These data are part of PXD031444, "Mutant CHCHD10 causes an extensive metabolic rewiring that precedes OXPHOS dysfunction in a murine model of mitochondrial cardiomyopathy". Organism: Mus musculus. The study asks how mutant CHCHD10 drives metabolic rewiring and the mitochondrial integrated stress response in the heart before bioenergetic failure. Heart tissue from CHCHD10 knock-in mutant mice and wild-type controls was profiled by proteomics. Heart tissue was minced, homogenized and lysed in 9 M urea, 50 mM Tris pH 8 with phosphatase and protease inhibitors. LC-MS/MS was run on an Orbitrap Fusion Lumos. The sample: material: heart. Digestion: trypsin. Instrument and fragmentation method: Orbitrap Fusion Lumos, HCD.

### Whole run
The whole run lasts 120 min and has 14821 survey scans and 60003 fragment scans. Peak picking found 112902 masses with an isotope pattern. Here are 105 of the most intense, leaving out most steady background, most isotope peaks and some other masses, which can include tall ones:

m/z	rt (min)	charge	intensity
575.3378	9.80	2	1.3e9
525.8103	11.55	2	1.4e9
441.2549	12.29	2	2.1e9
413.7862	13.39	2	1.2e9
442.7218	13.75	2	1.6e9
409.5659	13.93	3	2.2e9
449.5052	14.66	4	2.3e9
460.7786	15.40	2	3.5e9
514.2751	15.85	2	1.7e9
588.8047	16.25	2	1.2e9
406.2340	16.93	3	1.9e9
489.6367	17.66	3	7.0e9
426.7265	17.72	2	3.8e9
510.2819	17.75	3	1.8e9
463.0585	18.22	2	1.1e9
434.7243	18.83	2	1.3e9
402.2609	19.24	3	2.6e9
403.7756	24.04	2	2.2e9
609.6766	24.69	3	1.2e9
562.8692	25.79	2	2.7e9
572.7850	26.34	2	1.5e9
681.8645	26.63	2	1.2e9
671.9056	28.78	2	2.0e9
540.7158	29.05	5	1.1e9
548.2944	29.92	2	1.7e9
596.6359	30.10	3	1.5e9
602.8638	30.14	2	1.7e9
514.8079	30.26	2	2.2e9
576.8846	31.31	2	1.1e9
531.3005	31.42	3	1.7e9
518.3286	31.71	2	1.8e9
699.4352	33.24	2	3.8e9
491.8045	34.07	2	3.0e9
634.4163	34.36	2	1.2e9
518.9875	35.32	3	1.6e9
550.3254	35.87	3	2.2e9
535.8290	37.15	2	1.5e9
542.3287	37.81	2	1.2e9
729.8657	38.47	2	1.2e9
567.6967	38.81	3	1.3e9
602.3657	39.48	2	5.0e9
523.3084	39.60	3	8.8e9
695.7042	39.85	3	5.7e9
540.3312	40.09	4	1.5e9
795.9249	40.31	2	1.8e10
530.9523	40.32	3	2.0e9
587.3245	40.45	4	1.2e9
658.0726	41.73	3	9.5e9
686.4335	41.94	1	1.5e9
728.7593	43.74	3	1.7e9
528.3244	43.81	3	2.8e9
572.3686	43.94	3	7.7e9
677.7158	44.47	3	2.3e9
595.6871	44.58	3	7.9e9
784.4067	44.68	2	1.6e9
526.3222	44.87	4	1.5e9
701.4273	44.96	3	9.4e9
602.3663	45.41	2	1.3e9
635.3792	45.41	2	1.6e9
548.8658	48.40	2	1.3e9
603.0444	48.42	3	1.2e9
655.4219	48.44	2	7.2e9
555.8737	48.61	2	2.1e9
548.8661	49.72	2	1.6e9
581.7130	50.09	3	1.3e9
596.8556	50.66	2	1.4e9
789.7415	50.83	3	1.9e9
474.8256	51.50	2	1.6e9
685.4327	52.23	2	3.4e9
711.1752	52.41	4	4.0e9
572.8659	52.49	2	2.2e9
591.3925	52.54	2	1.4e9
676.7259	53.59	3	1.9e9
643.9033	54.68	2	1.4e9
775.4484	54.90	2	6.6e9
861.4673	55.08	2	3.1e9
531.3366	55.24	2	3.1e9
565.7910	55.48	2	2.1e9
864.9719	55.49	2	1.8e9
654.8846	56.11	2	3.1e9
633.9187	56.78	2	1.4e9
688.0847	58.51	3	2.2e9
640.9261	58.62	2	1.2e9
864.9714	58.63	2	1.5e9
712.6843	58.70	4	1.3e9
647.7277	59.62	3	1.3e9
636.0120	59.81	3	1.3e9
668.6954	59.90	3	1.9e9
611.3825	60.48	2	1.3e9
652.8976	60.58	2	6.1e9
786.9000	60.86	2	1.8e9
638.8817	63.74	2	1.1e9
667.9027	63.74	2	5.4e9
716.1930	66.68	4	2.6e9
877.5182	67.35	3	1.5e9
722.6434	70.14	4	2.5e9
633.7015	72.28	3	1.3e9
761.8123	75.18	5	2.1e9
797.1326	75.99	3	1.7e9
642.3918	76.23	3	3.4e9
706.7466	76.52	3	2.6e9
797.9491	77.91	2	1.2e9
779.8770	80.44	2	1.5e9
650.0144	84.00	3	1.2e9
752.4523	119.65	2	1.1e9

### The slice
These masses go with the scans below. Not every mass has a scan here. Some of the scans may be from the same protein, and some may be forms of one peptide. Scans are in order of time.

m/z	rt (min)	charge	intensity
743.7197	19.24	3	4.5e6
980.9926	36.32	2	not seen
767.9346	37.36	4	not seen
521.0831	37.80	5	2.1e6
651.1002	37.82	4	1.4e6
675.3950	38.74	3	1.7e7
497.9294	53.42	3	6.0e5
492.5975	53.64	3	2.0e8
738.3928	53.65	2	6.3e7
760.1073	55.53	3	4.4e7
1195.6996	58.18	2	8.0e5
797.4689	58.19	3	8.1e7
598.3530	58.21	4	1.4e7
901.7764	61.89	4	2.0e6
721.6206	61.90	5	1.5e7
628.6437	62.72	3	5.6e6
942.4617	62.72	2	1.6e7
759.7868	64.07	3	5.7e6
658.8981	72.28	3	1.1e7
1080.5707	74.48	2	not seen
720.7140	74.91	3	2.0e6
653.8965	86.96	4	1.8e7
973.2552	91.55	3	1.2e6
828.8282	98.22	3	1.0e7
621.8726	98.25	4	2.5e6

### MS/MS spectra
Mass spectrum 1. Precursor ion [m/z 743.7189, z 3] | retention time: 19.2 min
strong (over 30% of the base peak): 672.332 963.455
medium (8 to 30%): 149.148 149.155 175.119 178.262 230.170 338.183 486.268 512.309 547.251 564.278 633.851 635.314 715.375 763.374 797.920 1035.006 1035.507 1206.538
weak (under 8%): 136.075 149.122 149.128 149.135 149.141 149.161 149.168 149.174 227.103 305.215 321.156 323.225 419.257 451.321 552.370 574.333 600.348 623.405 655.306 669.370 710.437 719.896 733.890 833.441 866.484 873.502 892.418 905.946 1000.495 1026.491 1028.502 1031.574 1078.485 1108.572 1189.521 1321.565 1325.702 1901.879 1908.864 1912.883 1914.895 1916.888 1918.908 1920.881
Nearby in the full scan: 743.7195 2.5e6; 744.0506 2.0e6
Best candidate: (+304.21)-NGK(+304.21)DQDAEQAPEYR
Reliability: 0.99
Source protein: Myelin-oligodendrocyte glycoprotein (Mog, Q61885)
Peak identities:
136.08	imm. Y
175.12	y1
305.22	whole tag
321.16	y2-NH3
338.18	y2
419.26	b1
512.31	b4 2+
547.25	y4-NH3
564.28	y4
633.85	b6 2+
635.31	y5
669.37	b7 2+
733.89	b8 2+
763.37	y6
797.92	b9 2+
833.44	b10 2+
892.42	y7
905.95	y13 2+
963.46	y8
1078.49	y9
1189.52	y10-NH3
1206.54	y10
1321.57	y11

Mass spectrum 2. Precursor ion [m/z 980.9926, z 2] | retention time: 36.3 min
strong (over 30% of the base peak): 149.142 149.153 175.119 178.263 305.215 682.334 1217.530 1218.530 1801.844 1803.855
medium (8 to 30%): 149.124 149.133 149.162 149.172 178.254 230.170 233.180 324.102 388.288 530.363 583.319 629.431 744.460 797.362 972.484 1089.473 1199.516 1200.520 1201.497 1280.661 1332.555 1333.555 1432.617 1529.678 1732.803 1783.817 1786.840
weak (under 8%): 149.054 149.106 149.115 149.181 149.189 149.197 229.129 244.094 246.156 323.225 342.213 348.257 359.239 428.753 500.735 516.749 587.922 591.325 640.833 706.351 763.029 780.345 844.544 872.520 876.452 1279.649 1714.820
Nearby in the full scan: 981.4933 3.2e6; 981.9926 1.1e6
Best candidate: K(+304.21)PVDQYEDC(+57.02)YLAR
Reliability: 0.95
Source protein: Serotransferrin (Tf, Q921I1)
Peak identities:
175.12	y1
229.13	y2-NH3
246.16	y2
305.22	whole tag
342.21	y3-NH3
359.24	y3
530.36	b2
629.43	b3
682.33	y5
744.46	b4
780.35	y6-NH3
797.36	y6
872.52	b5
972.48	precursor-NH3 2+
1089.47	y8
1199.52	y9-H2O
1217.53	y9
1279.65	b8
1280.66	b8 iso1
1332.56	y10
1333.56	y10 iso1

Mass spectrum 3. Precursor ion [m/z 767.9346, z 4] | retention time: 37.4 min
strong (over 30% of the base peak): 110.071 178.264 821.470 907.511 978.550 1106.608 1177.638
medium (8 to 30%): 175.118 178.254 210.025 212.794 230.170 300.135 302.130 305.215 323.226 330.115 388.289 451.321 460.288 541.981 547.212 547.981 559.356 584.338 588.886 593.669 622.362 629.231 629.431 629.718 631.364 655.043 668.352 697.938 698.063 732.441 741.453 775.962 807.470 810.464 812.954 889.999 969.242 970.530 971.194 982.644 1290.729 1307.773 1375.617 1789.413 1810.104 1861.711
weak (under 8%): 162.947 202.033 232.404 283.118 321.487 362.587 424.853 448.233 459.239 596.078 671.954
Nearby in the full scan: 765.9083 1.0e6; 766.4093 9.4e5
Best candidate: K(+304.21)PVK(+304.21)DFASC(+57.02)HLAQAPNHVVVSR
Reliability: 0.75
Other contenders: (+304.21)-KPVK(+304.21)DFASC(+57.02)HLAQAPNHVVVSR (0.25)
Source protein: Serotransferrin (Tf, Q921I1)
Peak identities (top candidate):
110.07	imm. H
175.12	y1
305.22	whole tag
448.23	internal PNHV
460.29	y4
547.98	b9 3+
559.36	y5
588.89	b5 2+
593.67	b10 3+
629.43	b3
631.36	b11 3+
655.04	b12 3+
697.94	b7 2+
732.44	b8-H2O 2+
741.45	b8 2+
810.46	y7
812.95	b9-NH3 2+
821.47	b9 2+
890.00	b10 2+
907.51	y8
978.55	y9
1106.61	y10
1177.64	y11
1290.73	y12

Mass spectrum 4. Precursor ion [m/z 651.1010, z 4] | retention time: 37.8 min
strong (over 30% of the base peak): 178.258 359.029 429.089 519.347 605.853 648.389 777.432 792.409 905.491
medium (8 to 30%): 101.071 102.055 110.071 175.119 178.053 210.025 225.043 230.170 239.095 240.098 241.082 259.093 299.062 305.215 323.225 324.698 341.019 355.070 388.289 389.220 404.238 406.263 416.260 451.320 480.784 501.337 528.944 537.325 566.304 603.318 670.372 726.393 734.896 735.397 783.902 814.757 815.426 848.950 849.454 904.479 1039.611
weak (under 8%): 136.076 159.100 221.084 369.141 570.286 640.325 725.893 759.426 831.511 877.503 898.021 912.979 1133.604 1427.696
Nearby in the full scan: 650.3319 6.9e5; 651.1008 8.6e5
Best candidate: (+304.21)-TIEEQLDEEHLESHRK(+304.21)
Reliability: 0.99
Source protein: PALM2-AKAP2 fusion protein (Pakap, O54931)
Peak identities:
101.07	imm. Q
102.06	imm. E
110.07	imm. H
241.08	internal EE-H2O
259.09	internal EE
305.22	whole tag
404.24	y7 3+
406.26	b1
416.26	y4 2+
451.32	y1
480.78	y5 2+
501.34	b2-H2O
519.35	b2
537.33	y6 2+
566.30	y11 3+
605.85	y7 2+
648.39	b3
670.37	y8 2+
725.89	y9-H2O 2+
726.39	y9-H2O 2+ iso1
734.90	y9 2+
735.40	y9 2+ iso1
759.43	b4-H2O
777.43	b4
783.90	y10-NH3 2+
792.41	y10 2+
831.51	y4
848.95	y11 2+
849.45	y11 2+ iso1
905.49	b5
912.98	y12 2+
1133.60	b7

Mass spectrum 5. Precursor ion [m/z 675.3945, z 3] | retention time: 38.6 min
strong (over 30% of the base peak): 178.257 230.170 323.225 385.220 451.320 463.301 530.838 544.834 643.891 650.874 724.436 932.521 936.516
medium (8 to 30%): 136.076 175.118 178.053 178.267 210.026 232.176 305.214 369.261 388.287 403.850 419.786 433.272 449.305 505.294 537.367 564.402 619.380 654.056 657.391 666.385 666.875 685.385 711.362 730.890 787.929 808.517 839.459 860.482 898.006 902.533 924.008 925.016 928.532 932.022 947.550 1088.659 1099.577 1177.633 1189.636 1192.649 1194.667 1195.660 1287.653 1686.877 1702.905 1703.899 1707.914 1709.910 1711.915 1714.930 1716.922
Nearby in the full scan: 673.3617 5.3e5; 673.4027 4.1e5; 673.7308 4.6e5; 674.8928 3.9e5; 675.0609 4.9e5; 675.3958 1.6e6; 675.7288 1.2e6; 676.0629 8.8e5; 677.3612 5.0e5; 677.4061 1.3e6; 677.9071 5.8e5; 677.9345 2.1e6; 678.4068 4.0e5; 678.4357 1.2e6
Best candidate: (+304.21)-K(+304.21)TSYPDC(+57.02)IK(+304.21)
Reliability: 0.99
Source protein: Serotransferrin (Tf, Q921I1)
Peak identities:
136.08	imm. Y
305.21	whole tag
369.26	b1 2+
419.79	b2 2+
451.32	y1
463.30	b3 2+
544.83	b4 2+
564.40	y2
650.87	b6 2+
724.44	y3
730.89	b7 2+
839.46	y4
936.52	y5
1088.66	b4
1099.58	y6
1287.65	y8

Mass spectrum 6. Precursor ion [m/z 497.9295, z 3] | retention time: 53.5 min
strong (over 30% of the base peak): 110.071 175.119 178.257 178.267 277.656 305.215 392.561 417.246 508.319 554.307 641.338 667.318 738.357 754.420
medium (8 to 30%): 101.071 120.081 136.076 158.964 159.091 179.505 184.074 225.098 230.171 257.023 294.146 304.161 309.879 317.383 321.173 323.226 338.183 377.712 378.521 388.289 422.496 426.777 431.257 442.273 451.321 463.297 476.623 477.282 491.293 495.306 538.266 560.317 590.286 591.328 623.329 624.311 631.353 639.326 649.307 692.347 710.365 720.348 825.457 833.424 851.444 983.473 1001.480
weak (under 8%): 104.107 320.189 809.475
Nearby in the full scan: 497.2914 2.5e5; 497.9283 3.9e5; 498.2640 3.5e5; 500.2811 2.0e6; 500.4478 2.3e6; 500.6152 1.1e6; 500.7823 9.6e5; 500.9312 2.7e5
Best candidate: (+304.21)-W(+15.99)C(+57.02)ALSHLER
Reliability: 0.75
Other contenders: another sequence or form (0.25)
Source protein: Serotransferrin (Tf, Q921I1), if the peptide is right
Peak identities:
110.07	imm. H
159.09	imm. W
175.12	y1
225.10	internal SH
277.66	y4 2+
304.16	y2
305.22	whole tag
321.17	y5 2+
338.18	internal LSH
377.71	y6 2+
417.25	y3
538.27	b6 2+
554.31	y4
623.33	y5-H2O
624.31	y5-NH3
639.33	a2
641.34	y5
649.31	b2-H2O
667.32	b2
710.37	a3
720.35	b3-H2O
738.36	b3
754.42	y6
825.46	y7
833.42	b4-H2O
851.44	b4

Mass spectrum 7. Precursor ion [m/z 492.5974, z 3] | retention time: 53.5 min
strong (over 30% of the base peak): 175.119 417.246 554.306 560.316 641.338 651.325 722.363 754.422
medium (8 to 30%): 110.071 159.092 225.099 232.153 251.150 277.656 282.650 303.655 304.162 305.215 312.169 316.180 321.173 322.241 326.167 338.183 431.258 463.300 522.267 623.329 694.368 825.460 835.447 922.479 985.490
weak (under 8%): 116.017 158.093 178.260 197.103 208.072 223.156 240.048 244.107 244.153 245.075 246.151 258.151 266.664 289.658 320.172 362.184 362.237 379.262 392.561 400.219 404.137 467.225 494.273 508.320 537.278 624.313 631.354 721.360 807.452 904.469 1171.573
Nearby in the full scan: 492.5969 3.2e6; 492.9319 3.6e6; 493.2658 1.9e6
Best candidate: (+304.21)-WC(+57.02)ALSHLER
Reliability: 0.99
Source protein: Serotransferrin (Tf, Q921I1)
Peak identities:
110.07	imm. H
158.09	y1-NH3
159.09	imm. W
175.12	y1
197.10	internal SH-CO
223.16	internal HL-CO
225.10	internal SH
251.15	internal HL
277.66	y4 2+
304.16	y2
305.22	whole tag
312.17	y5-H2O 2+
320.17	internal LSH-H2O
321.17	y5 2+
338.18	internal LSH
400.22	y3-NH3
417.25	y3
463.30	a1
467.23	internal SHLE
537.28	y4-NH3
554.31	y4
623.33	a2
624.31	y5-NH3
641.34	y5
651.33	b2
694.37	a3
722.36	b3
754.42	y6
807.45	y7-H2O
825.46	y7
835.45	b4
904.47	b5-H2O
922.48	b5
985.49	y8

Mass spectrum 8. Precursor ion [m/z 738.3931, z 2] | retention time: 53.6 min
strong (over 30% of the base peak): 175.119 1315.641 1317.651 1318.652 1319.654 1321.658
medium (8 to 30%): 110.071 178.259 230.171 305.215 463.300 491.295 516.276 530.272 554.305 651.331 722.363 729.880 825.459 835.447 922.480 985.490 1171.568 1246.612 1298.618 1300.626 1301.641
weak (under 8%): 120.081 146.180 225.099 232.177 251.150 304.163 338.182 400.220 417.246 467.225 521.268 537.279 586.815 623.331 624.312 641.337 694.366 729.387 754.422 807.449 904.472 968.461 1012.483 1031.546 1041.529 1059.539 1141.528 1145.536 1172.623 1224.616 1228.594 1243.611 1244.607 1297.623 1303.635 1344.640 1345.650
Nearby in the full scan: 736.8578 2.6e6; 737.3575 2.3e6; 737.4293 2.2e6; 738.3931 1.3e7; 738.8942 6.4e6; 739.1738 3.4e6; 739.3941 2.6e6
Same neutral mass as scan 7, in a different charge state and at about the same time. Recurring here: that scan's y1, y2, y3, y4, y5, y6, y7 and y8.
Best candidate: (+304.21)-WC(+57.02)ALSHLER
Reliability: 0.99
Source protein: Serotransferrin (Tf, Q921I1)
Peak identities:
110.07	imm. H
175.12	y1
304.16	y2
305.22	whole tag
338.18	internal LSH
400.22	y3-NH3
417.25	y3
463.30	a1
467.23	internal SHLE
491.30	b1
521.27	b6-H2O 2+
530.27	b6 2+
537.28	y4-NH3
554.31	y4
586.82	b7 2+
623.33	a2
624.31	y5-NH3
641.34	y5
651.33	b2
694.37	a3
722.36	b3
729.39	precursor-H2O 2+
729.88	precursor-NH3 2+
754.42	y6
807.45	y7-H2O
825.46	y7
835.45	b4
904.47	b5-H2O
922.48	b5
968.46	y8-NH3
985.49	y8
1031.55	a6
1041.53	b6-H2O
1059.54	b6
1172.62	b7

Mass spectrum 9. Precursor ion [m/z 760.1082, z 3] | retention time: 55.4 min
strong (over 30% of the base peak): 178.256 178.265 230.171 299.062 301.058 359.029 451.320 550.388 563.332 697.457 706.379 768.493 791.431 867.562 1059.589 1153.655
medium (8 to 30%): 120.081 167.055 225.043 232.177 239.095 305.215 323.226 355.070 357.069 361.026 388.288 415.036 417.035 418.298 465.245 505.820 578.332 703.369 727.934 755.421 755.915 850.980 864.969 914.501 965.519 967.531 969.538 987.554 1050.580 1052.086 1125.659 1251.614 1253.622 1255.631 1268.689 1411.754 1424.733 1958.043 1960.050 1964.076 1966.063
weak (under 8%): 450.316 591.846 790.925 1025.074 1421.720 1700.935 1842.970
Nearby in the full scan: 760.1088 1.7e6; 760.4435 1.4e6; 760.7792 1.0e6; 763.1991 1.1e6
Best candidate: (+304.21)-C(+57.02)LK(+304.21)DGGGDVAFVK(+304.21)
Reliability: 0.99
Source protein: Serotransferrin (Tf, Q921I1)
Peak identities:
120.08	imm. F
305.22	whole tag
451.32	y1
465.25	b1
505.82	b3 2+
550.39	y2
563.33	b4 2+
578.33	b2
591.85	b5 2+
697.46	y3
706.38	b8 2+
755.92	b9 2+
768.49	y4
791.43	b10 2+
864.97	b11 2+
867.56	y5
914.50	b12 2+
1125.66	b4
1153.66	y9
1268.69	y10
1411.75	b8

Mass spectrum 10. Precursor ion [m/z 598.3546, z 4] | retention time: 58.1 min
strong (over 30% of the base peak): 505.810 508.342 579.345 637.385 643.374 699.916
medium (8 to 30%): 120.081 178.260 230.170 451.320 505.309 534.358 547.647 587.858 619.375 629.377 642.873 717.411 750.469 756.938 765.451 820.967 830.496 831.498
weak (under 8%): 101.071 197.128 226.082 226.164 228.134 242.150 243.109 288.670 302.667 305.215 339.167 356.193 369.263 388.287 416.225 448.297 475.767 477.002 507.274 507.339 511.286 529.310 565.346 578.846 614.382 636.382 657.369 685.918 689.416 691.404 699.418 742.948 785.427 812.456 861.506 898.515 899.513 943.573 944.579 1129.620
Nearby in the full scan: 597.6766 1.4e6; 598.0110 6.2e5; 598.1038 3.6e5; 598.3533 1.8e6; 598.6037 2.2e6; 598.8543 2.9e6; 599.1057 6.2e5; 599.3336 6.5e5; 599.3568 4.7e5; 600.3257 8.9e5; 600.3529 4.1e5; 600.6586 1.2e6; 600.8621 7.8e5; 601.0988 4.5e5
Best candidate: (+304.21)-K(+304.21)GTDFQLNQLEGK(+304.21)
Reliability: 0.99
Source protein: Serotransferrin (Tf, Q921I1)
Peak identities:
101.07	imm. Q
120.08	imm. F
226.16	y1 2+
228.13	internal LN
242.15	internal QL
243.11	internal NQ
305.22	whole tag
356.19	internal QLN
369.26	b1 2+
448.30	b3 2+
451.32	y1
505.81	b4 2+
508.34	y2
579.35	b5 2+
619.38	y3-H2O
637.39	y3
643.37	b6 2+
691.40	b7-NH3 2+
699.92	b7 2+
750.47	y4
756.94	b8 2+
812.46	b9-NH3 2+
820.97	b9 2+
861.51	y5-NH3

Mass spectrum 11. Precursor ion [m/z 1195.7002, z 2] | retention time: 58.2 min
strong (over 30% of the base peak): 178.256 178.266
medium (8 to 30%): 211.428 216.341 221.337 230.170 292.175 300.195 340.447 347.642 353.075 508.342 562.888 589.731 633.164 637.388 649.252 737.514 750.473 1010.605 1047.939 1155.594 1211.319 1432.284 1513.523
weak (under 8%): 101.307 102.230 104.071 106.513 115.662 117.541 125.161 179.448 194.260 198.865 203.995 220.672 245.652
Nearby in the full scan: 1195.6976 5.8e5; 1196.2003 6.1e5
The same neutral mass as scan 10, in a different charge state and at about the same time. Shared peaks include scan 10's y2, y3 and y4.
Best candidate: (+304.21)-K(+304.21)GTDFQLNQLEGK(+304.21)
Reliability: 0.90
Source protein: Serotransferrin (Tf, Q921I1)
Peak identities:
508.34	y2
637.39	y3
737.51	b1
750.47	y4
1010.61	b4

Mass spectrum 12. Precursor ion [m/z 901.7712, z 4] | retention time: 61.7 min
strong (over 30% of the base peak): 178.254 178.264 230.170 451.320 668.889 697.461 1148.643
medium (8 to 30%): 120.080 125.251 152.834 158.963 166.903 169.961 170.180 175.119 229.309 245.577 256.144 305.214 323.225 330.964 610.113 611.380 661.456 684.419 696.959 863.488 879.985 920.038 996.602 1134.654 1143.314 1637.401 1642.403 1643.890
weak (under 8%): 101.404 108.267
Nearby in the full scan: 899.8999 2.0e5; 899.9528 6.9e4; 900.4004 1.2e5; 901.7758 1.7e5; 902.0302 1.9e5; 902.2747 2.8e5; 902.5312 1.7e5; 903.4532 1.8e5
Best candidate: (+304.21)-NLK(+304.21)QEDFELLC(+57.02)PDGTRK(+304.21)PVK(+304.21)
Reliability: 0.90
Source protein: Serotransferrin (Tf, Q921I1)
Peak identities:
120.08	imm. F
305.21	whole tag
451.32	y1
611.38	b5 2+
668.89	b6 2+
697.46	y7 2+
863.49	b9 2+
920.04	b10 2+
996.60	y12 2+
1134.65	y14 2+

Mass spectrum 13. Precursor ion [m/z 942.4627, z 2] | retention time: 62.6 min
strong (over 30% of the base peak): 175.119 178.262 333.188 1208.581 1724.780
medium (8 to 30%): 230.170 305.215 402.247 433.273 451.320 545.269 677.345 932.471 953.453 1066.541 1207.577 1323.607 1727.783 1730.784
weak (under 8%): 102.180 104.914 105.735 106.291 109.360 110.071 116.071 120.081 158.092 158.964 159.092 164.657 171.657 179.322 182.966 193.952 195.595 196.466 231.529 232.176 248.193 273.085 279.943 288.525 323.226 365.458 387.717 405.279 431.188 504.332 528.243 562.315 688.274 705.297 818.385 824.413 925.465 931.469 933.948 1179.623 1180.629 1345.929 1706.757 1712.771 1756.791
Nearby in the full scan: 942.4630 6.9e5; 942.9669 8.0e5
Best candidate: (+304.21)-QEDFELLC(+57.02)PDGTR
Reliability: 0.99
Source protein: Serotransferrin (Tf, Q921I1)
Peak identities:
120.08	imm. F
158.09	y1-NH3
175.12	y1
305.22	whole tag
333.19	y3
405.28	a1
431.19	y4-NH3
433.27	b1
528.24	y5-NH3
545.27	y5
562.32	b2
677.35	b3
688.27	y6-NH3
705.30	y6
818.39	y7
824.41	b4
925.47	a5
931.47	y8
933.95	precursor-NH3 2+
953.45	b5
1066.54	b6
1179.62	b7
1180.63	b7 iso1
1207.58	y10

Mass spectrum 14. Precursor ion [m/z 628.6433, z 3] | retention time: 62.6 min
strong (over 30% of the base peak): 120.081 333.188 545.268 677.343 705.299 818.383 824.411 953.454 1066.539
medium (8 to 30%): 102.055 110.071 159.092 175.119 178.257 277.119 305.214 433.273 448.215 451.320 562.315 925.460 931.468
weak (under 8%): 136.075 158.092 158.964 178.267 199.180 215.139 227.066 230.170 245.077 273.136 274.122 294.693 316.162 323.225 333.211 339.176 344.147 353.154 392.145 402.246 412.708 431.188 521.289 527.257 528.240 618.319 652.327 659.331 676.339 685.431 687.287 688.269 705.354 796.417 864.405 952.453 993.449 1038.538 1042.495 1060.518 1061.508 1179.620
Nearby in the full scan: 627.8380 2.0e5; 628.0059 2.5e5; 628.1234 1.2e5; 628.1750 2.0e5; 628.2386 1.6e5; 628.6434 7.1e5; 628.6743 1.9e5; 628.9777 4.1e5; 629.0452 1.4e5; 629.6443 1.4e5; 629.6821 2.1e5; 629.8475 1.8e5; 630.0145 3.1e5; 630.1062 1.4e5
The same neutral mass as scan 13, at another charge and at about the same time. The peaks in common include scan 13's b6, b7, y1, y3, y5, y6, y7 and y8.
Best candidate: (+304.21)-QEDFELLC(+57.02)PDGTR
Reliability: 0.99
Source protein: Serotransferrin (Tf, Q921I1)
Peak identities:
102.06	imm. E
120.08	imm. F
158.09	y1-NH3
175.12	y1
227.07	internal ED-H2O
245.08	internal ED
273.14	y5 2+
274.12	internal LC(+57.02)
277.12	internal FE
305.21	whole tag
316.16	y3-NH3
333.19	y3
344.15	y6-H2O 2+
353.15	y6 2+
392.15	internal EDF
431.19	y4-NH3
433.27	b1
448.22	y4
527.26	y5-H2O
528.24	y5-NH3
545.27	y5
562.32	b2
659.33	b3-H2O
677.34	b3
687.29	y6-H2O
688.27	y6-NH3
705.30	y6
796.42	a4
818.38	y7
824.41	b4
925.46	a5
931.47	y8
953.45	b5
1038.54	a6
1042.50	y9-H2O
1060.52	y9
1066.54	b6
1179.62	b7

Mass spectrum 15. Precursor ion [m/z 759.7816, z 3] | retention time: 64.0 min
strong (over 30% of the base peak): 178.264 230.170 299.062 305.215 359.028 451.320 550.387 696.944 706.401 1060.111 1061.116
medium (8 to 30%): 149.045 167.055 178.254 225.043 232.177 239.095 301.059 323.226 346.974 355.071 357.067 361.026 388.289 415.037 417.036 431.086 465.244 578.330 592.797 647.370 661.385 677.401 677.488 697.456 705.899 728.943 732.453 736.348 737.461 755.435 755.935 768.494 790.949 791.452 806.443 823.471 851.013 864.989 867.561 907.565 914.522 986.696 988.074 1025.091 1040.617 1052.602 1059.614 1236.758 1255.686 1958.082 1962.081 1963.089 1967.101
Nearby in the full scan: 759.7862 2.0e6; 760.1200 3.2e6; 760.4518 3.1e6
Best candidate: (+304.21)-C(+57.02)LVEK(+304.21)GDVAFVK(+304.21)
Reliability: 0.90
Source protein: Serotransferrin (Tf, Q921I1)
Peak identities:
305.22	whole tag
451.32	y1
465.24	b1
550.39	y2
578.33	b2
677.40	b3
697.46	y3
705.90	b7 2+
755.44	b8 2+
768.49	y4
790.95	b9 2+
806.44	b4
867.56	y5

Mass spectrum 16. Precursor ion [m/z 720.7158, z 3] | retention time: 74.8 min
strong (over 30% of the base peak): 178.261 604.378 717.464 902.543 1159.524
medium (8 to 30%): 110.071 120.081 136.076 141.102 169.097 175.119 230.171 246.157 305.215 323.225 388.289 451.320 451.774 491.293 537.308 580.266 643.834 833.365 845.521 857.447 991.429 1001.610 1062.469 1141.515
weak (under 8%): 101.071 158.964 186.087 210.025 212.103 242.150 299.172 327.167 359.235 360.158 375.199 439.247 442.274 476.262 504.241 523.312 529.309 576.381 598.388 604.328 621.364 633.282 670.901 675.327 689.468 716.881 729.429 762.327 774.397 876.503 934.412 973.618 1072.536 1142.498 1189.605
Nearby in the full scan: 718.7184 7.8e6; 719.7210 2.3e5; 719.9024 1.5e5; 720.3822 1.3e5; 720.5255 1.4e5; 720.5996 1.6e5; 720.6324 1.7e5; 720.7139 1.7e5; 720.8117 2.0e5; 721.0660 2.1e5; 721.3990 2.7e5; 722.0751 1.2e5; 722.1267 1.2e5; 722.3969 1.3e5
Best candidate: (+304.21)-WLLQGVPAGTAEEEEAR
Reliability: 0.99
Source protein: PALM2-AKAP2 fusion protein (Pakap, O54931)
Peak identities:
101.07	imm. Q
141.10	internal PA-CO
169.10	internal PA
175.12	y1
186.09	internal QG
242.15	internal LQ
246.16	y2
299.17	internal LQG
305.22	whole tag
327.17	internal PAGT
375.20	y3
491.29	b1
504.24	y4
576.38	a2
580.27	y11 2+
604.38	b2
633.28	y5
689.47	a3
717.46	b3
762.33	y6
833.37	y7
845.52	b4
902.54	b5
934.41	y8
973.62	a6
991.43	y9
1001.61	b6
1062.47	y10
1141.52	y11-H2O
1142.50	y11-NH3
1159.52	y11

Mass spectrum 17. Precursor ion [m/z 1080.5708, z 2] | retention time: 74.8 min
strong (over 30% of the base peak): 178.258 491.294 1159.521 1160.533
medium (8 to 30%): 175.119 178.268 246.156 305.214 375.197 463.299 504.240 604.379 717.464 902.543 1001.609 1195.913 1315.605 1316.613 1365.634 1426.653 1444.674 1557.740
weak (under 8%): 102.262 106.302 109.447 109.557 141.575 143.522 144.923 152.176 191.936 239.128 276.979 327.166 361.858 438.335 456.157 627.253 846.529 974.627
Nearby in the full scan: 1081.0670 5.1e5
The same neutral mass as scan 16, at another charge and at about the same time. The peaks in common include scan 16's b3, b5, b6, y1, y2, y3, y4 and y11.
Best candidate: (+304.21)-WLLQGVPAGTAEEEEAR
Reliability: 0.99
Source protein: PALM2-AKAP2 fusion protein (Pakap, O54931)
Peak identities:
175.12	y1
246.16	y2
305.21	whole tag
327.17	internal PAGT
375.20	y3
463.30	a1
491.29	b1
504.24	y4
604.38	b2
717.46	b3
902.54	b5
1001.61	b6
1159.52	y11
1160.53	y11 iso1
1315.61	y13
1316.61	y13 iso1
1426.65	y14-NH3

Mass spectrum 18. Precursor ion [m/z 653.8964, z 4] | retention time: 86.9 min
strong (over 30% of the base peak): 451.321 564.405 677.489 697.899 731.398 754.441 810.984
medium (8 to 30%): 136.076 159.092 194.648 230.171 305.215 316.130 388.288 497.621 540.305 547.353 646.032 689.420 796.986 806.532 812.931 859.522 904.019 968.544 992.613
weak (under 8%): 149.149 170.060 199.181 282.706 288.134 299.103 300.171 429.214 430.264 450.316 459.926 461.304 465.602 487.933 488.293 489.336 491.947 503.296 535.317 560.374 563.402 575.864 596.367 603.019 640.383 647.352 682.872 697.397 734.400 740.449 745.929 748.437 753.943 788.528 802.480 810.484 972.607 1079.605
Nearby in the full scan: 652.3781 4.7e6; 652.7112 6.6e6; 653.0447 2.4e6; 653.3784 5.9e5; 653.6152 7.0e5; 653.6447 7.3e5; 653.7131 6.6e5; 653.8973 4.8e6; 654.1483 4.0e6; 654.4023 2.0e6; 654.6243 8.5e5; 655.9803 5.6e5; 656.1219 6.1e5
Best candidate: (+304.21)-KNNGK(+304.21)EDLIWEILK(+304.21)
Reliability: 0.70
Other contenders: K(+304.21)NNGK(+304.21)EDLIWEILK(+304.21) (0.30)
Source protein: Serotransferrin (Tf, Q921I1)
Peak identities (top candidate):
159.09	imm. W
282.71	y2 2+
288.13	internal WE-CO
300.17	internal IW
305.22	whole tag
316.13	internal WE
429.21	internal IWE
451.32	y1
465.60	b7 3+
488.29	y5-NH3 2+
503.30	b8 3+
547.35	b2
564.41	y2
575.86	b5 2+
603.02	b10 3+
640.38	b6 2+
646.03	b11 3+
677.49	y3
697.90	b7 2+
734.40	internal GK(+304.21)ED
745.93	b8-NH3 2+
754.44	b8 2+
788.53	y4-H2O
806.53	y4
810.98	b9 2+
904.02	b10 2+
968.54	b11 2+
992.61	y5

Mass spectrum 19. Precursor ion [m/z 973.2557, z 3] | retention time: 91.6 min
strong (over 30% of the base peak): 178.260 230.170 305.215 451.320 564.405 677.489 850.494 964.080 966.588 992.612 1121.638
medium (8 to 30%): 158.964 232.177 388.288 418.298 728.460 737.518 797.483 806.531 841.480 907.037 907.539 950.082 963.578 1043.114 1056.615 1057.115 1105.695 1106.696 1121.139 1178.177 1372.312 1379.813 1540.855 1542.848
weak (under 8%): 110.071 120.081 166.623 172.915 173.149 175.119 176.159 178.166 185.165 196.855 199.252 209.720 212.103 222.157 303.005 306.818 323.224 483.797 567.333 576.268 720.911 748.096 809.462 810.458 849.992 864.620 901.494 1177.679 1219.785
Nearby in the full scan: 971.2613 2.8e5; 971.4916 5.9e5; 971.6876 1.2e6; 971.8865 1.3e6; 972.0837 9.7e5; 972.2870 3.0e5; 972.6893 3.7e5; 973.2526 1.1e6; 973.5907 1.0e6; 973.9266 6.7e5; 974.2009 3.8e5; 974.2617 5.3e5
Best candidate: (+304.21)-K(+304.21)NN(+0.98)GK(+304.21)EDLIWEILK(+304.21)
Reliability: 0.98
Source protein: Serotransferrin (Tf, Q921I1)
Peak identities:
305.22	whole tag
451.32	y1
483.80	b3 2+
564.41	y2
677.49	y3
728.46	b5 2+
737.52	b1
806.53	y4
850.49	b7 2+
907.04	b8 2+
907.54	b8 2+ iso1
963.58	b9 2+
964.08	b9 2+ iso1
966.59	b3
992.61	y5
1056.62	b10 2+
1057.12	b10 2+ iso1
1105.70	y6
1121.14	b11 2+
1121.64	b11 2+ iso1
1177.68	b12 2+
1178.18	b12 2+ iso1

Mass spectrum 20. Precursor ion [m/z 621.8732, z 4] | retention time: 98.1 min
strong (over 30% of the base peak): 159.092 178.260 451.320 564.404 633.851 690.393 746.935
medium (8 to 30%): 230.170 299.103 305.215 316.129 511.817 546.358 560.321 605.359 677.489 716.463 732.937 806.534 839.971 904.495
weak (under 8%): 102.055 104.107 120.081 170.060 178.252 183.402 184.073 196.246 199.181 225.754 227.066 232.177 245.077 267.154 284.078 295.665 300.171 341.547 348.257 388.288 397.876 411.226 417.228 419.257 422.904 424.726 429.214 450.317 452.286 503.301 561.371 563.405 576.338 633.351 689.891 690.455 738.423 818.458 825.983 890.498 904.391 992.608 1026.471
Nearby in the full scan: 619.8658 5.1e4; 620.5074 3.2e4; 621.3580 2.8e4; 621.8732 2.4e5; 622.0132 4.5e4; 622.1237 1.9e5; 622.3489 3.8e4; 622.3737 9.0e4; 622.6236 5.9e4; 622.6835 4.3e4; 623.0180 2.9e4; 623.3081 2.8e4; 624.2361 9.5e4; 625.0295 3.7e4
Compared with scan 19, the neutral mass is about 433.28 Da lighter. The peaks in common include scan 19's y1, y2, y3, y4 and y5. Moved by the same mass, divided by the ion's charge: that scan's b5 2+ to 511.82 (b4 2+ here), b7 2+ to 633.85 (b6 2+ here), b8 2+ to 690.39 (b7 2+ here), b9 2+ to 746.94 (b8 2+ here), b10 2+ to 839.97 (b9 2+ here).
Best candidate: (+304.21)-NNGK(+304.21)EDLIWEILK(+304.21)
Reliability: 0.99
Source protein: Serotransferrin (Tf, Q921I1)
Peak identities:
102.06	imm. E
159.09	imm. W
227.07	internal ED-H2O
245.08	internal ED
300.17	internal IW
305.22	whole tag
316.13	internal WE
419.26	b1
429.21	internal IWE
451.32	y1
503.30	b4-NH3 2+
511.82	b4 2+
564.40	y2
576.34	b5 2+
633.85	b6 2+
677.49	y3
690.39	b7 2+
738.42	b8-NH3 2+
746.94	b8 2+
806.53	y4
839.97	b9 2+
904.50	b10 2+
992.61	y5

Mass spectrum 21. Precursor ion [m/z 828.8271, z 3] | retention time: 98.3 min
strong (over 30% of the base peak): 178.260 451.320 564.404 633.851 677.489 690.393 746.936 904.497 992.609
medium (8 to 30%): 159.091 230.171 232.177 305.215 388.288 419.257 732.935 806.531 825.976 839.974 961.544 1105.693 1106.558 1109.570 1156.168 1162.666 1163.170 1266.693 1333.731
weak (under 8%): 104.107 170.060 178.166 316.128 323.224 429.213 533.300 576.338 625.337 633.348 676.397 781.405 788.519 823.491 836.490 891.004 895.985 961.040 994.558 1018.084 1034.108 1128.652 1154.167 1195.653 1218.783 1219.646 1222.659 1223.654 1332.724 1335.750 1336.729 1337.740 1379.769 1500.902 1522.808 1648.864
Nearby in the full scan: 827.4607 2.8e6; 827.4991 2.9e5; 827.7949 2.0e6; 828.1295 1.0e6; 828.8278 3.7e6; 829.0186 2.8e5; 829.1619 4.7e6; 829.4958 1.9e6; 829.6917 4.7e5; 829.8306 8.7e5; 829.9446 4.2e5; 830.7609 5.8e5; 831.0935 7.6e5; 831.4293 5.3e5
The same neutral mass as scan 20, in a different charge state and at about the same time. Recurring here: scan 20's b8 2+, b9 2+, b10 2+, y1, y2, y3, y4 and y5.
Best candidate: (+304.21)-NNGK(+304.21)EDLIWEILK(+304.21)
Reliability: 0.99
Source protein: Serotransferrin (Tf, Q921I1)
Peak identities:
159.09	imm. W
305.22	whole tag
316.13	internal WE
419.26	b1
429.21	internal IWE
451.32	y1
533.30	b2
564.40	y2
576.34	b5 2+
625.34	b6-NH3 2+
633.85	b6 2+
677.49	y3
690.39	b7 2+
746.94	b8 2+
788.52	y4-H2O
806.53	y4
839.97	b9 2+
895.99	b10-NH3 2+
904.50	b10 2+
961.04	b11 2+
961.54	b11 2+ iso1
992.61	y5
1105.69	y6
1218.78	y7
1266.69	b6
1379.77	b7

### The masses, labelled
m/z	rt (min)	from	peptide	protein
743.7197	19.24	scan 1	(+304.21)-NGK(+304.21)DQDAEQAPEYR	Mog
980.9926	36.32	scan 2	K(+304.21)PVDQYEDC(+57.02)YLAR	Tf
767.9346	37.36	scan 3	K(+304.21)PVK(+304.21)DFASC(+57.02)HLAQAPNHVVVSR (site uncertain)	Tf
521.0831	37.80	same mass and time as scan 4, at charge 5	(+304.21)-TIEEQLDEEHLESHRK(+304.21)	Pakap
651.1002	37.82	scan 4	(+304.21)-TIEEQLDEEHLESHRK(+304.21)	Pakap
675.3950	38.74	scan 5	(+304.21)-K(+304.21)TSYPDC(+57.02)IK(+304.21)	Tf
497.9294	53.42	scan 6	(+304.21)-W(+15.99)C(+57.02)ALSHLER (uncertain)	Tf, if the peptide is right
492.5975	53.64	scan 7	(+304.21)-WC(+57.02)ALSHLER	Tf
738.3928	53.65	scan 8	(+304.21)-WC(+57.02)ALSHLER	Tf
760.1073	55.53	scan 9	(+304.21)-C(+57.02)LK(+304.21)DGGGDVAFVK(+304.21)	Tf
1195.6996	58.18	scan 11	(+304.21)-K(+304.21)GTDFQLNQLEGK(+304.21)	Tf
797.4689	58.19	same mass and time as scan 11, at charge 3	(+304.21)-K(+304.21)GTDFQLNQLEGK(+304.21)	Tf
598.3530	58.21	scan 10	(+304.21)-K(+304.21)GTDFQLNQLEGK(+304.21)	Tf
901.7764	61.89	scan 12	(+304.21)-NLK(+304.21)QEDFELLC(+57.02)PDGTRK(+304.21)PVK(+304.21)	Tf
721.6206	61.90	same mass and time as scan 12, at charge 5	(+304.21)-NLK(+304.21)QEDFELLC(+57.02)PDGTRK(+304.21)PVK(+304.21)	Tf
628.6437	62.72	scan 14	(+304.21)-QEDFELLC(+57.02)PDGTR	Tf
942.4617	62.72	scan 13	(+304.21)-QEDFELLC(+57.02)PDGTR	Tf
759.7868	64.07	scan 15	(+304.21)-C(+57.02)LVEK(+304.21)GDVAFVK(+304.21)	Tf
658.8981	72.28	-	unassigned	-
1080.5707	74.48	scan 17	(+304.21)-WLLQGVPAGTAEEEEAR	Pakap
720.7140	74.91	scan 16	(+304.21)-WLLQGVPAGTAEEEEAR	Pakap
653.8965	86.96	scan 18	(+304.21)-KNNGK(+304.21)EDLIWEILK(+304.21) (site uncertain)	Tf
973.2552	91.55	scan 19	(+304.21)-K(+304.21)NN(+0.98)GK(+304.21)EDLIWEILK(+304.21)	Tf
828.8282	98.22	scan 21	(+304.21)-NNGK(+304.21)EDLIWEILK(+304.21)	Tf
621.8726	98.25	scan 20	(+304.21)-NNGK(+304.21)EDLIWEILK(+304.21)	Tf

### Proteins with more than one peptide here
- Scans 2, 3, 5, 7, 8, 9, 10, 11, 12, 13, 14, 15, 18, 19, 20 and 21: 11 peptides of Serotransferrin (Tf, Q921I1). These scans cover residues 61-69, 122-134, 213-225, 252-264, 274-287, 362-370, 543-554 and 573-610 of its 697 residues. Scan 6 may belong here too.
- Scans 4, 16 and 17: 2 peptides of PALM2-AKAP2 fusion protein (Pakap, O54931). These scans cover residues 50-66 and 445-460 of its 1089 residues.